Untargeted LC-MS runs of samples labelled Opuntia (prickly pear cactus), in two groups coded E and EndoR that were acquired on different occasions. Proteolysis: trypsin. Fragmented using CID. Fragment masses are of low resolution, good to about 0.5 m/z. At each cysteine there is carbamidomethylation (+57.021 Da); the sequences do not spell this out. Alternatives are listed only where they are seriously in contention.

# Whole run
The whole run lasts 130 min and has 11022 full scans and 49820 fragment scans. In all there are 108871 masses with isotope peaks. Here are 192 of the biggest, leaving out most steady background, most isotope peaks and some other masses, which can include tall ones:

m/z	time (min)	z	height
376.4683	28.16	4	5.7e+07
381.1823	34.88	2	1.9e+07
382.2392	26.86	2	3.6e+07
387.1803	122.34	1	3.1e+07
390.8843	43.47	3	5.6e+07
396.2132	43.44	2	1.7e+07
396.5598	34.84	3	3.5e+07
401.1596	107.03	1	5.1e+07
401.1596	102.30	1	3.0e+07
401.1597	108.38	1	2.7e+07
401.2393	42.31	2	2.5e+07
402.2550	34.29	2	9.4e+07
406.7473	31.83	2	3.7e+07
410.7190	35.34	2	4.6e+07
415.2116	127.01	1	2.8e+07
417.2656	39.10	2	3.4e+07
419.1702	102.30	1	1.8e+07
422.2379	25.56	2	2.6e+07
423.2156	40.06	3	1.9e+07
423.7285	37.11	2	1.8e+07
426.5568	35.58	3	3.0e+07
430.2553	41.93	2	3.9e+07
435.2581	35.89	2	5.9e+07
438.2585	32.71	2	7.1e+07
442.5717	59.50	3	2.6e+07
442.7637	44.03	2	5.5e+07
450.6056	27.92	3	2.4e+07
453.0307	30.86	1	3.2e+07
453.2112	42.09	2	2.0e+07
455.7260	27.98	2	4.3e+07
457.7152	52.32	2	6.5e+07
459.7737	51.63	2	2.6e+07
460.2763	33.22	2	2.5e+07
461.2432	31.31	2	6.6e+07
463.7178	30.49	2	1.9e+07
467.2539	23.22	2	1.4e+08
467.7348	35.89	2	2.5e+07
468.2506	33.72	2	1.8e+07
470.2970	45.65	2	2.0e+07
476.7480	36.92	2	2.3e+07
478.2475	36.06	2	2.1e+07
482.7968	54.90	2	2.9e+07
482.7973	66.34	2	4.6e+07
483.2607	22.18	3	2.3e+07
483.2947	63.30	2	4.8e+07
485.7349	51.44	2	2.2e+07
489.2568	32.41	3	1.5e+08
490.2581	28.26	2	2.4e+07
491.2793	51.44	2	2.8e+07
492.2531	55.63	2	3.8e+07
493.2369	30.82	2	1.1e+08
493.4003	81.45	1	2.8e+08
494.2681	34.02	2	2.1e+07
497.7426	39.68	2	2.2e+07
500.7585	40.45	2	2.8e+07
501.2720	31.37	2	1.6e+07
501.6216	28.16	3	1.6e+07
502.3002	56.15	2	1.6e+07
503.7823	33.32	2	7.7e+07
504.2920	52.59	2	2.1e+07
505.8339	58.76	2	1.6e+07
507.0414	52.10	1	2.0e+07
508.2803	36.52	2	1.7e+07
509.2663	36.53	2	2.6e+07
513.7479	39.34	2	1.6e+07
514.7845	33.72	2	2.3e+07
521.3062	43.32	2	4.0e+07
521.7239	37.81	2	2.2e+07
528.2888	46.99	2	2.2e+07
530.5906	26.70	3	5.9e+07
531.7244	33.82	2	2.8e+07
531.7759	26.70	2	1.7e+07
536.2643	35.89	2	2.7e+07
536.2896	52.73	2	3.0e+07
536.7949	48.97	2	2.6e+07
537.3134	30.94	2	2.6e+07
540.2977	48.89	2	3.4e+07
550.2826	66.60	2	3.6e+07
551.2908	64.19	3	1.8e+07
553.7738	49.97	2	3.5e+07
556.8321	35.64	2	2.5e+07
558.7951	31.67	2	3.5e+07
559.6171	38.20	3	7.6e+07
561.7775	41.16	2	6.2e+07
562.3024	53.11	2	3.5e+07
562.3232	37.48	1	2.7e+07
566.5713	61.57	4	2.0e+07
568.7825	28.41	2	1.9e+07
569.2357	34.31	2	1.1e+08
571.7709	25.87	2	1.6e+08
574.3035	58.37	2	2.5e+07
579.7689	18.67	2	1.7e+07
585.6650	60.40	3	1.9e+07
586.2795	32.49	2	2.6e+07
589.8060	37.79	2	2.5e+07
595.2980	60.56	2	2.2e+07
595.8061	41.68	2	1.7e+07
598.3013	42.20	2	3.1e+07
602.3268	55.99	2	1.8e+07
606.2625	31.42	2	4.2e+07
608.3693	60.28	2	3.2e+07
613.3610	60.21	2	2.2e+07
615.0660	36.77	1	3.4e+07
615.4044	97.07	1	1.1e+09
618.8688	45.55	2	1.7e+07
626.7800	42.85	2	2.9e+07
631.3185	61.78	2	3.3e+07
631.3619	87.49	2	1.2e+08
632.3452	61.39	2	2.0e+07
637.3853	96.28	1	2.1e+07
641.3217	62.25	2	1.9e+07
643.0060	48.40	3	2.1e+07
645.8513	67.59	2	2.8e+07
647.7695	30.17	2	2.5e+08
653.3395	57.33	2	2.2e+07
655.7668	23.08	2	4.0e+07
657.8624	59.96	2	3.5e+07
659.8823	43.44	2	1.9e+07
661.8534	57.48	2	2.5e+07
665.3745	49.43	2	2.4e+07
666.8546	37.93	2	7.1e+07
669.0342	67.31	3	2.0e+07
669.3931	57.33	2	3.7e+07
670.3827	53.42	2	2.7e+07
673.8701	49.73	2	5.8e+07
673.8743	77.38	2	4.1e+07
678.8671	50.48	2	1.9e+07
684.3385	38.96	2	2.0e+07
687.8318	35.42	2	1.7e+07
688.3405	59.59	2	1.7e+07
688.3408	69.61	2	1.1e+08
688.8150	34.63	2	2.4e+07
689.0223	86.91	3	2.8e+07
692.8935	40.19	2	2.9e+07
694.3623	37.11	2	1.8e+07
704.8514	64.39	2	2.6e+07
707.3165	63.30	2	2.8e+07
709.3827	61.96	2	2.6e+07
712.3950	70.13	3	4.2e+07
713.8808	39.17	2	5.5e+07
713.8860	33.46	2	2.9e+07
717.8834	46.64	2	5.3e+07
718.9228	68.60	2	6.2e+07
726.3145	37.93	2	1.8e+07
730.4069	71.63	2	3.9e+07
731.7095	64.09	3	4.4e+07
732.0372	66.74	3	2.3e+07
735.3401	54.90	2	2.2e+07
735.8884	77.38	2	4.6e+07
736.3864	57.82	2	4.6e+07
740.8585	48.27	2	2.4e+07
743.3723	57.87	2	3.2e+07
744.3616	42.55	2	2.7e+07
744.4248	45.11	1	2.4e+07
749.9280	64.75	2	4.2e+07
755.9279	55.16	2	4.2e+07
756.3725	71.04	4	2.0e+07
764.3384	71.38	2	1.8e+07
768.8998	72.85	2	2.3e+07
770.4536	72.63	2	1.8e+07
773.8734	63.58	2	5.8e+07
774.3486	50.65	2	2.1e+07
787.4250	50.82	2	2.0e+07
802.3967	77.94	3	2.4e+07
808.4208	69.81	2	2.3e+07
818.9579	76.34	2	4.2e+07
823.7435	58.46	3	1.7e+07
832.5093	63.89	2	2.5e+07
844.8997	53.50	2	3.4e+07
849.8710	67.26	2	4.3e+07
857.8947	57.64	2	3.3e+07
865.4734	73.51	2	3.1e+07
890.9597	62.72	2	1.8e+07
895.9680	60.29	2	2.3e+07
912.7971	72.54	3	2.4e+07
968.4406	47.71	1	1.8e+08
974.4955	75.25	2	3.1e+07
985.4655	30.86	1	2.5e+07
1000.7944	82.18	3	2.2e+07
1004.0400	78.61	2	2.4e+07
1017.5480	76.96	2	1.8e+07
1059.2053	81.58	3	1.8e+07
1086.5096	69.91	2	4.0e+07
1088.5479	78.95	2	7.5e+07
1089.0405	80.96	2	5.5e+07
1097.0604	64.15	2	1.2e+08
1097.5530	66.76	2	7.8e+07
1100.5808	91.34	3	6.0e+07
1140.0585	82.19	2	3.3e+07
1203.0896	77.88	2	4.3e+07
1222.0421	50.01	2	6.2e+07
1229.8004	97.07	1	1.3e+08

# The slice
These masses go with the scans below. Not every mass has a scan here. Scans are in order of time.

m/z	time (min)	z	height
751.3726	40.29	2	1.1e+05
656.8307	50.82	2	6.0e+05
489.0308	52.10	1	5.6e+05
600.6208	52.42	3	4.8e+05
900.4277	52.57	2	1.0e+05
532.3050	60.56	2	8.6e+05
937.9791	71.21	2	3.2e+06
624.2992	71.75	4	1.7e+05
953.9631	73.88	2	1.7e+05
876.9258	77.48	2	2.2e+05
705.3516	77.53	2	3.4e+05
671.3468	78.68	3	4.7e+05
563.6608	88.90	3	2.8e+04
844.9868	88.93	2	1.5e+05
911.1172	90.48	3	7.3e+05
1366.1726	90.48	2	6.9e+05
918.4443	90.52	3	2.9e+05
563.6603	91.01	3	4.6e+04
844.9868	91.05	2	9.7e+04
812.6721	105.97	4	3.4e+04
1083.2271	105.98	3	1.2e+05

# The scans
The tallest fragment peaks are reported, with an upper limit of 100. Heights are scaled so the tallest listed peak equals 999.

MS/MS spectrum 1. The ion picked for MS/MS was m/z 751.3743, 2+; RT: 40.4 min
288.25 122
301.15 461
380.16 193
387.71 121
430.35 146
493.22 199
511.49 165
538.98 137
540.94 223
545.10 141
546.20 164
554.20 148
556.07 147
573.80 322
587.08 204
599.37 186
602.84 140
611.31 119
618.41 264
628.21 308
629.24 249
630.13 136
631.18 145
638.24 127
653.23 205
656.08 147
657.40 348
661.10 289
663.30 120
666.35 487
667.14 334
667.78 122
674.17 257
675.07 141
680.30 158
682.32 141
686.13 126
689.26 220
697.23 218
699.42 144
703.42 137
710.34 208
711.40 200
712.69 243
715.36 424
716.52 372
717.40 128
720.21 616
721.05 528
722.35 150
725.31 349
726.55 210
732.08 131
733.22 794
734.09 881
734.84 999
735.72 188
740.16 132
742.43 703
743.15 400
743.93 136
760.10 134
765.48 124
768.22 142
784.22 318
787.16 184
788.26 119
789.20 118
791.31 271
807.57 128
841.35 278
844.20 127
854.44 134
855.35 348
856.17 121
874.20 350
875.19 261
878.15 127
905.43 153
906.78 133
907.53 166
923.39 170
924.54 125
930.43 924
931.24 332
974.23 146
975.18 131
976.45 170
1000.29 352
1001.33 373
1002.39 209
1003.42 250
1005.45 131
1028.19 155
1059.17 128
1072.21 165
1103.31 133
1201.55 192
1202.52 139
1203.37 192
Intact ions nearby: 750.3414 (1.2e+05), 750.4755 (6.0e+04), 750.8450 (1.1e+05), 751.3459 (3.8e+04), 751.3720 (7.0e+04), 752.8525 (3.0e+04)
Peaks accounted for:
- y3, 301.15
- y4, 430.35
- y5, 545.10
- b6-17, 611.31
- b6, 628.21
- y12(2+), 666.35
- y6, 674.17
- y6 isotope, 675.07
- b7-18, 697.23
- b7, 715.36
- precursor-18(2+), 742.43
- y7, 787.16
- y7 isotope, 788.26
- y8, 874.20
- y10, 1103.31
- b11, 1201.55
- b11 isotope, 1202.52
Peptide: VALDTQSLEDEPGK
Chance of being right: 0.98
Alternative assignments: none in contention

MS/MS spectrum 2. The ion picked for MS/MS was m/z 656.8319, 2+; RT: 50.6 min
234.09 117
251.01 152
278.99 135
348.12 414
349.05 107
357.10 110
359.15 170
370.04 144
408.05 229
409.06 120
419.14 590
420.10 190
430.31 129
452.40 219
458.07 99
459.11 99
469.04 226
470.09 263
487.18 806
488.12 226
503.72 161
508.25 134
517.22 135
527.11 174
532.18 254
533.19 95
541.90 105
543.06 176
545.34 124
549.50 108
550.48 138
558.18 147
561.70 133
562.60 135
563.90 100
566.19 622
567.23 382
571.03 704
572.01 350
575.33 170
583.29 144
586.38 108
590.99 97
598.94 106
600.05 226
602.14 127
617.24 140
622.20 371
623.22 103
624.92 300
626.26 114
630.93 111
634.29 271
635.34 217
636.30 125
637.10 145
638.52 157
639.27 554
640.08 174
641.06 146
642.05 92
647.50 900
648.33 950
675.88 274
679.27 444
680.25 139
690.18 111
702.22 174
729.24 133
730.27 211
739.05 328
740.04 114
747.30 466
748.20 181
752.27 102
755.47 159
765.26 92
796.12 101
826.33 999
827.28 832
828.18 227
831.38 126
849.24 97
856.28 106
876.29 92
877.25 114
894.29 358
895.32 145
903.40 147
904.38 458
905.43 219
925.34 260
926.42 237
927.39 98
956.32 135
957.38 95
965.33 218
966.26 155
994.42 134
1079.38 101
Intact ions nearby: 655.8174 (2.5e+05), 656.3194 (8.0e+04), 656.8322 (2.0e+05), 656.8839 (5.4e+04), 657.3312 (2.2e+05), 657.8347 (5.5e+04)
Peaks accounted for:
- y2, 234.09
- y3, 348.12
- b4-18, 370.04
- y4, 419.14
- y4 isotope, 420.10
- a5, 459.11
- b5-18, 469.04
- b5-17, 470.09
- b5, 487.18
- b5 isotope, 488.12
- y5, 566.19
- y10(2+), 571.03
- b6, 634.29
- precursor-18(2+), 647.50
- y6, 679.27
- y6 isotope, 680.25
- b7-18, 729.24
- b7-17, 730.27
- b7, 747.30
- b7 isotope, 748.20
- y7, 826.33
- b8, 894.29
- b8 isotope, 895.32
- y8, 925.34
- b9, 965.33
- b9 isotope, 966.26
- b10, 1079.38
Peptide: GDSQVFLFANSK
Chance of being right: 0.99
Alternative assignments: none in contention

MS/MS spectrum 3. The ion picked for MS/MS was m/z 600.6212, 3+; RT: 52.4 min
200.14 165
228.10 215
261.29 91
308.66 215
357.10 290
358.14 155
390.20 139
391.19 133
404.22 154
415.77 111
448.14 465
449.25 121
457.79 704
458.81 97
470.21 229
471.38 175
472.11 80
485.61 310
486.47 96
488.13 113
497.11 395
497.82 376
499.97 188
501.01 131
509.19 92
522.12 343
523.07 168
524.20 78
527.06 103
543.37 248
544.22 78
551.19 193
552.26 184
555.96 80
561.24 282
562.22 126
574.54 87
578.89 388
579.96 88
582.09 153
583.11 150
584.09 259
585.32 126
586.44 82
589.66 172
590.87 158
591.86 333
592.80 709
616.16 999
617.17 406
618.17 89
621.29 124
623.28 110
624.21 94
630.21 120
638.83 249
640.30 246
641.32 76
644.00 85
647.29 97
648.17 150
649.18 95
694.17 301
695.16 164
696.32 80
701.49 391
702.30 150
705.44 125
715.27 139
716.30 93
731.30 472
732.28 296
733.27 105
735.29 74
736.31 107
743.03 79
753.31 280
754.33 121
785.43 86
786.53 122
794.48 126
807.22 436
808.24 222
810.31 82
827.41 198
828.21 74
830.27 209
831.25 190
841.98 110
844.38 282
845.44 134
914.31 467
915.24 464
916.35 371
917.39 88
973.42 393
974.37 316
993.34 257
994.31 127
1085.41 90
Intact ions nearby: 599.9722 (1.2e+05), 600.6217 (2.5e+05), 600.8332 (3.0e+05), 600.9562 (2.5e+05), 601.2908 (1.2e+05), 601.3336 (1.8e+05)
Peaks accounted for:
- y3, 390.20
- b7(2+), 404.22
- y7(2+), 415.77
- b8(2+), 485.61
- y8(2+), 497.11
- b9(2+), 543.37
- b10(2+), 592.80
- y5, 616.16
- y5 isotope, 617.17
- b6, 694.17
- b6 isotope, 695.16
- y6, 715.27
- y12(2+), 735.29
- b7, 807.22
- b7 isotope, 808.24
- b14(2+) or y14-18(2+), 827.41
- y7, 830.27
- y8, 993.34
- y8 isotope, 994.31
- b9, 1085.41
Peptide: KDSAEYIYDVPEGWK
Chance of being right: 0.99
Alternative assignments: none in contention

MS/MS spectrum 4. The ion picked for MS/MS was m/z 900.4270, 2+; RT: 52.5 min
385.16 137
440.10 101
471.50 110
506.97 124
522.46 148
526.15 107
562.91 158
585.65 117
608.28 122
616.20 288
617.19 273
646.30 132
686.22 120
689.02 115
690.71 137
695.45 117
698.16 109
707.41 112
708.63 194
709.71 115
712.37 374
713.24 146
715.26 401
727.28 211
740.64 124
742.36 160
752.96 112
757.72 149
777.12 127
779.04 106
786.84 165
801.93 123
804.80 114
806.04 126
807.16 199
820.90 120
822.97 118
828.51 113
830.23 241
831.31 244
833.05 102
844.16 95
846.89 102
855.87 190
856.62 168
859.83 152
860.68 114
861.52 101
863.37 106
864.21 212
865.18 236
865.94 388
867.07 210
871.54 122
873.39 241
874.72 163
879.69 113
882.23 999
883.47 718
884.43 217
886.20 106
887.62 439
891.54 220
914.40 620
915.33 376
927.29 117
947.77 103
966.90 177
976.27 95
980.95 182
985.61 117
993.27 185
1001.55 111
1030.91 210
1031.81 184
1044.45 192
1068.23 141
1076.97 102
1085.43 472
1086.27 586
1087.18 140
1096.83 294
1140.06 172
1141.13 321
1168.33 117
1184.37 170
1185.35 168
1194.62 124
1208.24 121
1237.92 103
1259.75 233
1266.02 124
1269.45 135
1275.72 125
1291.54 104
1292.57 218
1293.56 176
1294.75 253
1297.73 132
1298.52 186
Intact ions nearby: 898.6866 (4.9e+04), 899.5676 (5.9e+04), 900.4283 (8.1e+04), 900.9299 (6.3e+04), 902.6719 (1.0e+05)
Same neutral mass as scan 3, at another charge and at about the same time. The peaks in common include that scan's b7, b9, y5, y6, y7 and y8.
Peaks accounted for:
- b4-17, 385.16
- y5, 616.20
- y6, 715.26
- b7, 807.16
- y7, 830.23
- precursor-18(2+), 891.54
- y8, 993.27
- b9, 1085.43
- b10, 1184.37
- y10, 1269.45
Peptide: KDSAEYIYDVPEGWK
Chance of being right: 0.90
Alternative assignments: none in contention

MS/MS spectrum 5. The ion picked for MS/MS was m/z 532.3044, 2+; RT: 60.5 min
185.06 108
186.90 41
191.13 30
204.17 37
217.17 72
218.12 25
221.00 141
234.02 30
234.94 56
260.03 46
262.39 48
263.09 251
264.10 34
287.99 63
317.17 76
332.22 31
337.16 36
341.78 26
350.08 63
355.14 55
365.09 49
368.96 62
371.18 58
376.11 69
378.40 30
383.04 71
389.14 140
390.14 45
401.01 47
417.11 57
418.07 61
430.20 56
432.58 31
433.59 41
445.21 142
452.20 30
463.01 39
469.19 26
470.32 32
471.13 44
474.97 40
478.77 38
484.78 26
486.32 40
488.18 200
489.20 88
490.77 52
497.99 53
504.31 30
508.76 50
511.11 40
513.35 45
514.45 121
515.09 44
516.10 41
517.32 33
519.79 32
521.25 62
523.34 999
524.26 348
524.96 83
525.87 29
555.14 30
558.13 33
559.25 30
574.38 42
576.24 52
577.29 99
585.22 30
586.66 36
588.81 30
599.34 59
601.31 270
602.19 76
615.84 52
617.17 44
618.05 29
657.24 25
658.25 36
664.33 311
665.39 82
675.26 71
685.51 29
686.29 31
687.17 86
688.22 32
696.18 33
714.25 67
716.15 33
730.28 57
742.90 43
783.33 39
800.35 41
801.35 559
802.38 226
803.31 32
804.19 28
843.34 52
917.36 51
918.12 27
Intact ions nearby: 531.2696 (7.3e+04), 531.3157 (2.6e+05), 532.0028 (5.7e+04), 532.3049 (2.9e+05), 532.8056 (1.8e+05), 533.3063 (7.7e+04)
Peaks accounted for:
- y2, 260.03
- b2, 263.09
- b3, 350.08
- y3-18, 371.18
- y3, 389.14
- y3 isotope, 390.14
- b4-18, 445.21
- y4, 488.18
- y4 isotope, 489.20
- precursor-18(2+), 523.34
- b5, 576.24
- y5, 601.31
- y5 isotope, 602.19
- b6-18, 657.24
- b6, 675.26
- y7, 801.35
- y7 isotope, 802.38
- b8, 917.36
Peptide: FDSLLVELK
Chance of being right: 0.99
Alternative assignments: none in contention

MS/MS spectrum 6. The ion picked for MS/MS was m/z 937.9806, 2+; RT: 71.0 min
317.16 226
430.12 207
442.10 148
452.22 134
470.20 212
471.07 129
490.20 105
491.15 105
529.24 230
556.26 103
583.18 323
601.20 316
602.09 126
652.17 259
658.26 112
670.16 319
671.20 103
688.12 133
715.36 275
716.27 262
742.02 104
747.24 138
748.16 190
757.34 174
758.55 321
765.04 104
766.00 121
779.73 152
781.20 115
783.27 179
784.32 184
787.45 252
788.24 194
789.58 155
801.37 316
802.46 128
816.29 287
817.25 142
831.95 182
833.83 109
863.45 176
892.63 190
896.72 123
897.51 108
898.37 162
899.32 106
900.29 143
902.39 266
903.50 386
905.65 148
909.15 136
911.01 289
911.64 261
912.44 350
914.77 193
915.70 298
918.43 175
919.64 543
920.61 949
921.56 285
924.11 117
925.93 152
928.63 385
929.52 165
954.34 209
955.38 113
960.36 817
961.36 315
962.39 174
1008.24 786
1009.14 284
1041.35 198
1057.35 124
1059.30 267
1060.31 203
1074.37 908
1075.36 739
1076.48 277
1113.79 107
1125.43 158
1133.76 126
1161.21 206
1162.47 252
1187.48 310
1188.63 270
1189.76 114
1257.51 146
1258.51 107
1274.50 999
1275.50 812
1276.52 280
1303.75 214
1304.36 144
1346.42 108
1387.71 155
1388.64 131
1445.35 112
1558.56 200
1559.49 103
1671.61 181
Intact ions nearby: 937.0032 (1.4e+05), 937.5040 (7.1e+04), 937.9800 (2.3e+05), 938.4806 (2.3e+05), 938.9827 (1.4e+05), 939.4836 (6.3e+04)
Peaks accounted for:
- y3, 317.16
- y4, 430.12
- y9(2+), 452.22
- y5, 529.24
- b5-18, 583.18
- b5, 601.20
- b5 isotope, 602.09
- y6, 658.26
- b6-18, 670.16
- b6-18 isotope, 671.20
- b6, 688.12
- y7, 715.36
- b7-18, 783.27
- y15(2+), 787.45
- b7, 801.37
- b7 isotope, 802.46
- y8, 816.29
- y8 isotope, 817.25
- y9, 903.50
- precursor-18(2+), 928.63
- b9-18, 954.34
- b9-18 isotope, 955.38
- y10, 960.36
- y10 isotope, 961.36
- b10-18, 1041.35
- y11-17, 1057.35
- b10, 1059.30
- b10 isotope, 1060.31
- y11, 1074.37
- y11 isotope, 1075.36
- y12, 1187.48
- y12 isotope, 1188.63
- y13-17, 1257.51
- y13-17 isotope, 1258.51
- y13, 1274.50
- y13 isotope, 1275.50
- b13, 1346.42
- y14, 1387.71
- y14 isotope, 1388.64
- b15, 1558.56
- b15 isotope, 1559.49
- b16, 1671.61
Peptide: EGDWLSLNGSTGEVILGK
Chance of being right: 0.99
Alternative assignments: none in contention

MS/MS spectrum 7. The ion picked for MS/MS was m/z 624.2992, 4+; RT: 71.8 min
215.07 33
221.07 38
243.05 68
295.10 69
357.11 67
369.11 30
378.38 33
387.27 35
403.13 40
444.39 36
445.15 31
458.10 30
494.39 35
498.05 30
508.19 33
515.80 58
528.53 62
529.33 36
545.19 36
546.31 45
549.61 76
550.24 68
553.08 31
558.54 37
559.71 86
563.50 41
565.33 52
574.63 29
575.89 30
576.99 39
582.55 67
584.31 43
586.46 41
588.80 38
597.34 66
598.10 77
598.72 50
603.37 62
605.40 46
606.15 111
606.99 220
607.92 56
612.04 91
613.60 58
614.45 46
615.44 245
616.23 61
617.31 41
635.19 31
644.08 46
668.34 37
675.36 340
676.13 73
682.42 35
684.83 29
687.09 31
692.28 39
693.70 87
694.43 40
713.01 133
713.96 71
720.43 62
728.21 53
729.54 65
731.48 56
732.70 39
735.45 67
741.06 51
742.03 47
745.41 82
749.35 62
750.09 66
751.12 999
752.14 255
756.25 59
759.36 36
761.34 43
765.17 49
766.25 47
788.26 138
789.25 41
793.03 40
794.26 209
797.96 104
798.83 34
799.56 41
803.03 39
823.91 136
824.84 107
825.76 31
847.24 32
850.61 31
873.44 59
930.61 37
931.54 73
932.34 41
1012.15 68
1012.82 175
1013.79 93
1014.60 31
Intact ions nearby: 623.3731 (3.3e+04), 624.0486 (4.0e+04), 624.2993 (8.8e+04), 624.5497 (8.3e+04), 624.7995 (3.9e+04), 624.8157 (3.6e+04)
Peaks accounted for:
- b2, 243.05
- b3, 357.11
- y16(3+), 675.36
- y11(2+), 693.70
- y17(3+), 713.01
- y19-18(3+), 788.26
- y19(3+) or b13-18(2+), 794.26
- y13(2+), 823.91
- y16(2+), 1012.82
Peptide: IENLYDVFLNIRDDEAEHCK via the M+1 peak
Chance of being right: 0.98
Alternative assignments: none in contention

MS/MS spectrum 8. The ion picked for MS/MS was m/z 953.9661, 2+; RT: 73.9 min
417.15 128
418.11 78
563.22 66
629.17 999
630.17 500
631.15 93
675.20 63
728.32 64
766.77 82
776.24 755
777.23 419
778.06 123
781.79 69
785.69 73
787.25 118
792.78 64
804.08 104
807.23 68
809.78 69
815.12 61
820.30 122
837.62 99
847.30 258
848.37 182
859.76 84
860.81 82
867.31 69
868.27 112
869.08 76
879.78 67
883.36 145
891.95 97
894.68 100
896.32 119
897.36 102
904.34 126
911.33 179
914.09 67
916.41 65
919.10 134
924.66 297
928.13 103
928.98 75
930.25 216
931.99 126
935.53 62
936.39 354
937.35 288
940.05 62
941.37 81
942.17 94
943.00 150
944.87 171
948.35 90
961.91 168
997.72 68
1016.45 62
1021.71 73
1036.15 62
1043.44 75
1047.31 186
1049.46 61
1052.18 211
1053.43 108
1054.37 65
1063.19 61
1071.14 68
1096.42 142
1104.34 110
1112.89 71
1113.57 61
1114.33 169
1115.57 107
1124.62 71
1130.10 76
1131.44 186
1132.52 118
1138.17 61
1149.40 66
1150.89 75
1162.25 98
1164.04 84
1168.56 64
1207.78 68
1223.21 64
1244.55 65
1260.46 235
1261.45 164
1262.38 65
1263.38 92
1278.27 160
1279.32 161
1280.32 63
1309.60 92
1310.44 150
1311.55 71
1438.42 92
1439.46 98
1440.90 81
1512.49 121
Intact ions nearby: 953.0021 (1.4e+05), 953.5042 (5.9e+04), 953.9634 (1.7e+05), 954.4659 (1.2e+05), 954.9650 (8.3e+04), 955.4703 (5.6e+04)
Peaks accounted for:
- y3, 417.15
- y5, 629.17
- y5 isotope, 630.17
- b7-17, 728.32
- y6, 776.24
- y6 isotope, 777.23
- y7, 847.30
- y7 isotope, 848.37
- y15(2+), 868.27
- b9-18, 941.37
- precursor-18(2+), 944.87
- y8, 948.35
- b10-17, 1043.44
- y9, 1047.31
- b11-17, 1114.33
- b11, 1131.44
- b11 isotope, 1132.52
- b12-18, 1260.46
- y11, 1309.60
- y12, 1438.42
- y12 isotope, 1439.46
Peptide: NGPSLEFDVTAFPDEIR
Chance of being right: 0.99
Alternative assignments: none in contention

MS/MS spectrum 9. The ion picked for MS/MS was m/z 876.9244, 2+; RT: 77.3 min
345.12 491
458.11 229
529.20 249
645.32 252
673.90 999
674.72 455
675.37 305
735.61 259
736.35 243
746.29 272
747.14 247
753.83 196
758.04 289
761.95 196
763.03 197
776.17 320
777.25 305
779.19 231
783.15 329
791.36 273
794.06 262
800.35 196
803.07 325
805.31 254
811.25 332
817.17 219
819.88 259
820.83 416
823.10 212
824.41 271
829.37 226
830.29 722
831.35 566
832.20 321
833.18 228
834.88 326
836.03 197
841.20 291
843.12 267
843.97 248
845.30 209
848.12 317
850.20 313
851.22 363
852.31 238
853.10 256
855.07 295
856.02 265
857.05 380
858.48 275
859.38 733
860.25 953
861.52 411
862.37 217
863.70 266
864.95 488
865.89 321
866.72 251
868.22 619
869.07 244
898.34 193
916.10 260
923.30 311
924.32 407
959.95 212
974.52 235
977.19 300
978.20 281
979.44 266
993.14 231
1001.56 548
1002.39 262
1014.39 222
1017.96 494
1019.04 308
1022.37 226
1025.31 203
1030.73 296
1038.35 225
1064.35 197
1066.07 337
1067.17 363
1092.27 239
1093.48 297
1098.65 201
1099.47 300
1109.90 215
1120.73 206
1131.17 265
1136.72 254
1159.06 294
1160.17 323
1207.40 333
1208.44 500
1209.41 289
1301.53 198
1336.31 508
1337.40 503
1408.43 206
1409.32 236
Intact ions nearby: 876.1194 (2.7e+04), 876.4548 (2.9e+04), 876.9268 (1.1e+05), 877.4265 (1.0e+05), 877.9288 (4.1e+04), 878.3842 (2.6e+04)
Peaks accounted for:
- y3, 345.12
- y4, 458.11
- y5, 529.20
- b7, 776.17
- y8, 830.29
- precursor-18(2+), 868.22
- b8, 923.30
- y9, 977.19
- y10, 1092.27
- y11, 1207.40
- y12, 1336.31
- y12 isotope, 1337.40
- b13, 1408.43
Peptide: LFGVEDDFGEDAILGR
Chance of being right: 0.90
Alternative assignments: none in contention

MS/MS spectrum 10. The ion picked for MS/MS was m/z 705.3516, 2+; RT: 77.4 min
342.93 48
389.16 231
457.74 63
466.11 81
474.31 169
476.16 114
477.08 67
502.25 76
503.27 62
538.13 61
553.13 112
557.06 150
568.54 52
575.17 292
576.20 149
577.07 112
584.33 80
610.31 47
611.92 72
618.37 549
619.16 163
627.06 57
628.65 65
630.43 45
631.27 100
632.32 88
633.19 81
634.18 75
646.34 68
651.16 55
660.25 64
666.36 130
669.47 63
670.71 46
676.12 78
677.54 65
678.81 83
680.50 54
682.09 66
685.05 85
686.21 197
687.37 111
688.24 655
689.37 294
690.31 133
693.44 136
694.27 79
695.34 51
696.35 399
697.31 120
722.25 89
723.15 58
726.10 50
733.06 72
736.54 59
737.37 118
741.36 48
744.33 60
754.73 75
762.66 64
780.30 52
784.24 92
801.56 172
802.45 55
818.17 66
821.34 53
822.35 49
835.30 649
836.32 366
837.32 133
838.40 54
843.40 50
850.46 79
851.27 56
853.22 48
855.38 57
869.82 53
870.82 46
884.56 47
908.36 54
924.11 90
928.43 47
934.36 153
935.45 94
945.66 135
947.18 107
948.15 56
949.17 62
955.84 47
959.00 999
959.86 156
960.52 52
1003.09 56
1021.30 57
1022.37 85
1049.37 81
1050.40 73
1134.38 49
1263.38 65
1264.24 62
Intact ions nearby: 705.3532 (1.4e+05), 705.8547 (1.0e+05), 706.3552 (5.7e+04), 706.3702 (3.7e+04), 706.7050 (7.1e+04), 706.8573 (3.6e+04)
Peaks accounted for:
- b3-18, 342.93
- y3, 389.16
- b4, 476.16
- y4, 502.25
- b5-18, 557.06
- b5, 575.17
- b5 isotope, 576.20
- y10(2+), 618.37
- y5, 631.27
- y6, 688.24
- y6 isotope, 689.37
- precursor-18(2+), 696.35
- b6, 722.25
- y7, 835.30
- y7 isotope, 836.32
- b8, 908.36
- y8, 934.36
- y8 isotope, 935.45
- b9, 1021.30
- y9, 1049.37
- b10, 1134.38
- b11, 1263.38
- b11 isotope, 1264.24
Peptide: SSWDVFGEILEK
Chance of being right: 0.99
Alternative assignments: none in contention

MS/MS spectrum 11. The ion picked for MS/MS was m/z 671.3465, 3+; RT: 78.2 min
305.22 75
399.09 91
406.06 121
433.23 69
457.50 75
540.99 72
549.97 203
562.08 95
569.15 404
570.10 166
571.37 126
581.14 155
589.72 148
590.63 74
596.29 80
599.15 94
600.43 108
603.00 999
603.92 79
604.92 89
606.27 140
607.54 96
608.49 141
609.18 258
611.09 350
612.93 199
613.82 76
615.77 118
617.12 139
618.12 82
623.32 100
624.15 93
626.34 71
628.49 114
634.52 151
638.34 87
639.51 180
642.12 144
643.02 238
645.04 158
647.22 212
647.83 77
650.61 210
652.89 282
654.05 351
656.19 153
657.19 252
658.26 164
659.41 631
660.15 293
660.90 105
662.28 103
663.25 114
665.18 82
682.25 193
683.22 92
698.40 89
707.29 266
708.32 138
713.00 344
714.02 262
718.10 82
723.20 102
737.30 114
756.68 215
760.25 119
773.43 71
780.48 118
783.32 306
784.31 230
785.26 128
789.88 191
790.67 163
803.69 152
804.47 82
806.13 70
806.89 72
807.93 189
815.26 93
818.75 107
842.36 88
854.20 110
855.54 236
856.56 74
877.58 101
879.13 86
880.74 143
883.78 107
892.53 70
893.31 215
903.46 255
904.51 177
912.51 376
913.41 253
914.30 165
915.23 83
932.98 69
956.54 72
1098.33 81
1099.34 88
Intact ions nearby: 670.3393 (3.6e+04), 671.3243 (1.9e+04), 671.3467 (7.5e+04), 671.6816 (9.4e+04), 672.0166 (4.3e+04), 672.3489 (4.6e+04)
Peaks accounted for:
- y3, 305.22
- b4, 399.09
- y4, 406.06
- b10-18(2+), 540.99
- b10(2+), 549.97
- y5, 569.15
- y5 isotope, 570.10
- y11(2+), 643.02
- y6, 682.25
- y6 isotope, 683.22
- y12(2+), 707.29
- y7, 783.32
- y16(2+), 912.51
Peptide: STPLTVEEQIMTIYTGTK
Chance of being right: 0.99
Alternative assignments: none in contention

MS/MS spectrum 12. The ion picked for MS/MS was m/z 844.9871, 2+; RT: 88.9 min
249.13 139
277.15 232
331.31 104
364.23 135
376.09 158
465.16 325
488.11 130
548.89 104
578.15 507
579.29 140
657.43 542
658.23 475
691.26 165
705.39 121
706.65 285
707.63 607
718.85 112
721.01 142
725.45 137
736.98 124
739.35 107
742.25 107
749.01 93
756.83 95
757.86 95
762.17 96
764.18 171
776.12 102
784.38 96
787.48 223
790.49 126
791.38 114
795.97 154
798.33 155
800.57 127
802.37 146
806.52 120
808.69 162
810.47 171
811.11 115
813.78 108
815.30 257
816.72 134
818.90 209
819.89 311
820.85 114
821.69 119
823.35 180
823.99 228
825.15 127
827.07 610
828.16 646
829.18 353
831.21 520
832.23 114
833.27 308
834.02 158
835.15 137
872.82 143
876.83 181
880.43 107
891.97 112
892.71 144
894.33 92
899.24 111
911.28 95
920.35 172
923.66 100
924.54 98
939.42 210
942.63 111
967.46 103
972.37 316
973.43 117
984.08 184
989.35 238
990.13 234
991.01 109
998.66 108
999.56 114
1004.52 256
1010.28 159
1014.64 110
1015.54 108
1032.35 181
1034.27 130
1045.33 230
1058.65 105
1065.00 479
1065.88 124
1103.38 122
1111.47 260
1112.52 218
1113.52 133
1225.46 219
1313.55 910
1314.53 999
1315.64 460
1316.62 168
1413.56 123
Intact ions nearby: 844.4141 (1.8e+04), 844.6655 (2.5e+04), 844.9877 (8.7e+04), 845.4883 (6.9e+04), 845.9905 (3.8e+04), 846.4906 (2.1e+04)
Peaks accounted for:
- a2, 249.13
- b2, 277.15
- y3, 364.23
- b3, 376.09
- y4, 465.16
- y5, 578.15
- y5 isotope, 579.29
- b6 or y12(2+), 657.43
- y6, 691.26
- y7, 790.49
- b8, 899.24
- b9, 998.66
- y9, 1032.35
- y10, 1103.38
- b10, 1111.47
- b10 isotope, 1112.52
- y12, 1313.55
Peptide: IYVPIALEVLITCGK
Chance of being right: 0.99
Alternative assignments: none in contention

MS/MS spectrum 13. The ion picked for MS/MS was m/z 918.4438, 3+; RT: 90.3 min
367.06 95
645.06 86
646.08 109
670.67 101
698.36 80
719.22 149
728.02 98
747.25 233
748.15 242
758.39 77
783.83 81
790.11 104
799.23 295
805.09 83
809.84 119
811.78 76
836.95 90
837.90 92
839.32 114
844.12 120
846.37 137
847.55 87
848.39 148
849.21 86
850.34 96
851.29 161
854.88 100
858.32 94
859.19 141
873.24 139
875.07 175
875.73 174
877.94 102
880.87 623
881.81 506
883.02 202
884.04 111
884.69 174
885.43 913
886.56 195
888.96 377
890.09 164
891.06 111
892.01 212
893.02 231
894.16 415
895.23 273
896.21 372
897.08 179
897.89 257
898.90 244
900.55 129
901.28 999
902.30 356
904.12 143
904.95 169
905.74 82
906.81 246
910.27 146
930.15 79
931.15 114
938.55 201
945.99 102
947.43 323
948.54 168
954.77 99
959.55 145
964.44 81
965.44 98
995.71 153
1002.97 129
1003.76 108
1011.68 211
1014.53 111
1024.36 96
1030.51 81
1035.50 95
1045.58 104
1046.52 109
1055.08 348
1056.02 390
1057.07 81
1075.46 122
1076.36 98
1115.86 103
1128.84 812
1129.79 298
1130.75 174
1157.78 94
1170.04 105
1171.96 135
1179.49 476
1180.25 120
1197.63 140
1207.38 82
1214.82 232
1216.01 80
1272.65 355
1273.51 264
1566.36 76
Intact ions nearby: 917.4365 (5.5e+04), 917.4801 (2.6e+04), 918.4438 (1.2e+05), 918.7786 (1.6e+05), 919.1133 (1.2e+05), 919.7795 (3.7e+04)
Peaks accounted for:
- b6, 645.06
- y6, 646.08
- y13(2+), 728.02
- y7, 747.25
- y8, 846.37
- y8 isotope, 847.55
- y17(2+), 930.15
- y9, 947.43
- y9 isotope, 948.54
- y18(2+), 1011.68
- b9-18, 1024.36
- y19(2+), 1055.08
- y10, 1075.46
- y10 isotope, 1076.36
- y20(2+), 1128.84
- y21(2+), 1179.49
- y22(2+), 1214.82
Peptide: LPDATFSYFDAADELQTVTVADLTK, carrying a sodium ion in place of a proton (+21.982 Da) at an undetermined site
Chance of being right: 0.90
Alternative assignments: none in contention

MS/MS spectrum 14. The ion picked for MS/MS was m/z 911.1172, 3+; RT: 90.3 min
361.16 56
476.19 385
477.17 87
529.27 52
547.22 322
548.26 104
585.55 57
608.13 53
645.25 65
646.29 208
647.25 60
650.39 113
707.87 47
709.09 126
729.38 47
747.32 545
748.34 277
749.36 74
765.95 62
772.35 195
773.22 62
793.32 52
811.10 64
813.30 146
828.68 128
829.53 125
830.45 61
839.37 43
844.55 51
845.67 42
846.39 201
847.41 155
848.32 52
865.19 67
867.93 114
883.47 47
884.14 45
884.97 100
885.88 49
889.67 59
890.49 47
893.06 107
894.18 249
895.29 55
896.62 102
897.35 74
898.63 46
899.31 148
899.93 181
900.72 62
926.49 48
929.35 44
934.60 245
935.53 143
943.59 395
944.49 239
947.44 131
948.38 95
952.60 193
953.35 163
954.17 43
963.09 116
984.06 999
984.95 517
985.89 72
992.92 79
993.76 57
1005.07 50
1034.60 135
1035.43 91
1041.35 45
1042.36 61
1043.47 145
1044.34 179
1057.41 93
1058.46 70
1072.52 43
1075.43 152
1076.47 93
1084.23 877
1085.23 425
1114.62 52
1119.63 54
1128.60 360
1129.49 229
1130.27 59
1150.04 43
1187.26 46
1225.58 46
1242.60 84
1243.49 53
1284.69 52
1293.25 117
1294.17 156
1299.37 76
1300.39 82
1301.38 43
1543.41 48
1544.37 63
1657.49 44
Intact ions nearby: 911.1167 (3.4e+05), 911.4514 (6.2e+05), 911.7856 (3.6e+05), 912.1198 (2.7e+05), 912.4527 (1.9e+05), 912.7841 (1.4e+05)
Compared with scan 13, the neutral mass is about 21.98 Da lighter. Shared peaks include scan 13's b6, y6, y7, y8, y9 and y10. Shifted by that mass, divided by the ion's charge: scan 13's y19(2+) to 1044.34.
Peaks accounted for:
- y3, 361.16
- y4, 476.19
- y4 isotope, 477.17
- y5, 547.22
- y5 isotope, 548.26
- b6, 645.25
- y6, 646.29
- y6 isotope, 647.25
- b12(2+) or y12-18(2+), 650.39
- y7-18, 729.38
- y7, 747.32
- y7 isotope, 748.34
- b14(2+), 772.35
- b15(2+), 828.68
- y8, 846.39
- b16(2+), 893.06
- y9-18, 929.35
- b17-18(2+), 934.60
- b17(2+), 943.59
- y9, 947.44
- y9 isotope, 948.38
- b18-18(2+), 984.06
- b18(2+), 992.92
- b19-18(2+), 1034.60
- b9, 1042.36
- b19(2+), 1043.47
- y19(2+), 1044.34
- y10-18, 1057.41
- y10, 1075.43
- y10 isotope, 1076.47
- b20-18(2+), 1084.23
- b21(2+), 1128.60
- b23(2+), 1242.60
- b24(2+), 1293.25
- b12, 1299.37
Peptide: LPDATFSYFDAADELQTVTVADLTK
Chance of being right: 0.99
Alternative assignments: none in contention

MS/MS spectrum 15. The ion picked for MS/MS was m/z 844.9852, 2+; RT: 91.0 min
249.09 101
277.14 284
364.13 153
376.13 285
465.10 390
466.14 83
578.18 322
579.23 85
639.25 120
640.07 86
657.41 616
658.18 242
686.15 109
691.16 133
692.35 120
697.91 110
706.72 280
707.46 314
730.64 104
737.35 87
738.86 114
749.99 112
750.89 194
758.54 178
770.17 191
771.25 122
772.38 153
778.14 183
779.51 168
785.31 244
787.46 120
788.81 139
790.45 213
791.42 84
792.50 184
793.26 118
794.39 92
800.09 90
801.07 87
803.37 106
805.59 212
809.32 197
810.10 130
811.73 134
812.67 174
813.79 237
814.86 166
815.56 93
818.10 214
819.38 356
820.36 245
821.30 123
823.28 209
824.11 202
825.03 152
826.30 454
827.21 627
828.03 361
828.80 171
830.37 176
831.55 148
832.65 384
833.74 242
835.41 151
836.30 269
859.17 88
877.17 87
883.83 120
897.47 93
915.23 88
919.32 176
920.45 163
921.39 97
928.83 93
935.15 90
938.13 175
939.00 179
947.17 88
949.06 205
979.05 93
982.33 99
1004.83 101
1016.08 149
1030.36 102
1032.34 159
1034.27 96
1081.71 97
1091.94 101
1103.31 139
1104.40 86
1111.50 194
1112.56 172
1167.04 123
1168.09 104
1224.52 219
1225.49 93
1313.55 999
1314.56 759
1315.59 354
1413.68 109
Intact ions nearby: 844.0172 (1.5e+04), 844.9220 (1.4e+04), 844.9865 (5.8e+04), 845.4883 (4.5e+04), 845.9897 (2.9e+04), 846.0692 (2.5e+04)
The same precursor as scan 12, but 2 min later. Shared peaks include that scan's b10, y3, y4, y5, y6, y7, y9 and y12.
Peaks accounted for:
- a2, 249.09
- b2, 277.14
- y3, 364.13
- b3, 376.13
- y4, 465.10
- y4 isotope, 466.14
- y5, 578.18
- y5 isotope, 579.23
- b6-18, 639.25
- b6 or y12(2+), 657.41
- y6, 691.16
- y7, 790.45
- y7 isotope, 791.42
- y8, 919.32
- y9, 1032.34
- b10, 1111.50
- b10 isotope, 1112.56
- y12, 1313.55
- y12 isotope, 1314.56
Peptide: IYVPIALEVLITCGK
Chance of being right: 0.99
Alternative assignments: none in contention

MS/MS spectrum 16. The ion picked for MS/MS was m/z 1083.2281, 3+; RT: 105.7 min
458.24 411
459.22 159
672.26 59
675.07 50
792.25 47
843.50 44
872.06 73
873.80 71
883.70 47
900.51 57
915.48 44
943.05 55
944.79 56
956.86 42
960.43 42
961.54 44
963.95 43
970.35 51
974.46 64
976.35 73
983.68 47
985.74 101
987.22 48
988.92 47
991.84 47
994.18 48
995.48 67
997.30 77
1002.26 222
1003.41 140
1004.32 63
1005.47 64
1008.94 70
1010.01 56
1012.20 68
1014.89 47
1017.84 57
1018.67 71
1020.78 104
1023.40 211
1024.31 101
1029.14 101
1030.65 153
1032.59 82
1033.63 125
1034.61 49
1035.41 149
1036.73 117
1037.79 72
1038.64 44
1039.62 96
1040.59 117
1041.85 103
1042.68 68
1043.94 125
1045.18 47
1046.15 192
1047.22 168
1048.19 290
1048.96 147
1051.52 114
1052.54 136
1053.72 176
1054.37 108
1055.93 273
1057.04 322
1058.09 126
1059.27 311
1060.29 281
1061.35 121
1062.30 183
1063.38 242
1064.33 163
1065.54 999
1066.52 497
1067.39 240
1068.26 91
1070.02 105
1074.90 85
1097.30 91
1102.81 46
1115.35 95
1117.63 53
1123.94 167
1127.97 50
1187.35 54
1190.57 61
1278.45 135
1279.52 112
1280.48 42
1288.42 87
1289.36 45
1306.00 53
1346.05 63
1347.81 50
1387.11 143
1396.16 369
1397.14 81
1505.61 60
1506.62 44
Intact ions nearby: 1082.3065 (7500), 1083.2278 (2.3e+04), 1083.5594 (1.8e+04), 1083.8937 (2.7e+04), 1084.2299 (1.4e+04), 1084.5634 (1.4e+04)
Peaks accounted for:
- y4, 458.24
- y4 isotope, 459.22
- y6, 672.26
- y15(2+), 872.06
- y8, 900.51
- y17(2+), 985.74
- b17(2+), 995.48
- b18(2+), 1059.27
- y19(2+), 1123.94
- b24(2+), 1396.16
Peptide: PFSETLVEVLYNINEQLQTEDIDVPLTK
Chance of being right: 0.85
Alternative assignments: none in contention

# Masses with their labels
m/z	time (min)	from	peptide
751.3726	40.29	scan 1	VALDTQSLEDEPGK
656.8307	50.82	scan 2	GDSQVFLFANSK
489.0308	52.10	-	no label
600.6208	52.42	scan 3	KDSAEYIYDVPEGWK
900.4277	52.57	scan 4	KDSAEYIYDVPEGWK
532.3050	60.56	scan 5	FDSLLVELK
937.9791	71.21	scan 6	EGDWLSLNGSTGEVILGK
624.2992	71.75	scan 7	IENLYDVFLNIRDDEAEHCK via the M+1 peak
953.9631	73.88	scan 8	NGPSLEFDVTAFPDEIR
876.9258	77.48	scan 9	LFGVEDDFGEDAILGR
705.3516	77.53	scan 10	SSWDVFGEILEK
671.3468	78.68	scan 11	STPLTVEEQIMTIYTGTK
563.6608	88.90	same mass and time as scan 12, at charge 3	IYVPIALEVLITCGK
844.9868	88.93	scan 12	IYVPIALEVLITCGK
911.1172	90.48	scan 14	LPDATFSYFDAADELQTVTVADLTK
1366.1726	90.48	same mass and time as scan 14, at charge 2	LPDATFSYFDAADELQTVTVADLTK
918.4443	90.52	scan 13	LPDATFSYFDAADELQTVTVADLTK, carrying a sodium ion in place of a proton (+21.982 Da) at an undetermined site
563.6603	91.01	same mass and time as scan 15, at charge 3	IYVPIALEVLITCGK
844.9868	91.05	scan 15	IYVPIALEVLITCGK
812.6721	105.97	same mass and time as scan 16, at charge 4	PFSETLVEVLYNINEQLQTEDIDVPLTK
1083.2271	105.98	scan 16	PFSETLVEVLYNINEQLQTEDIDVPLTK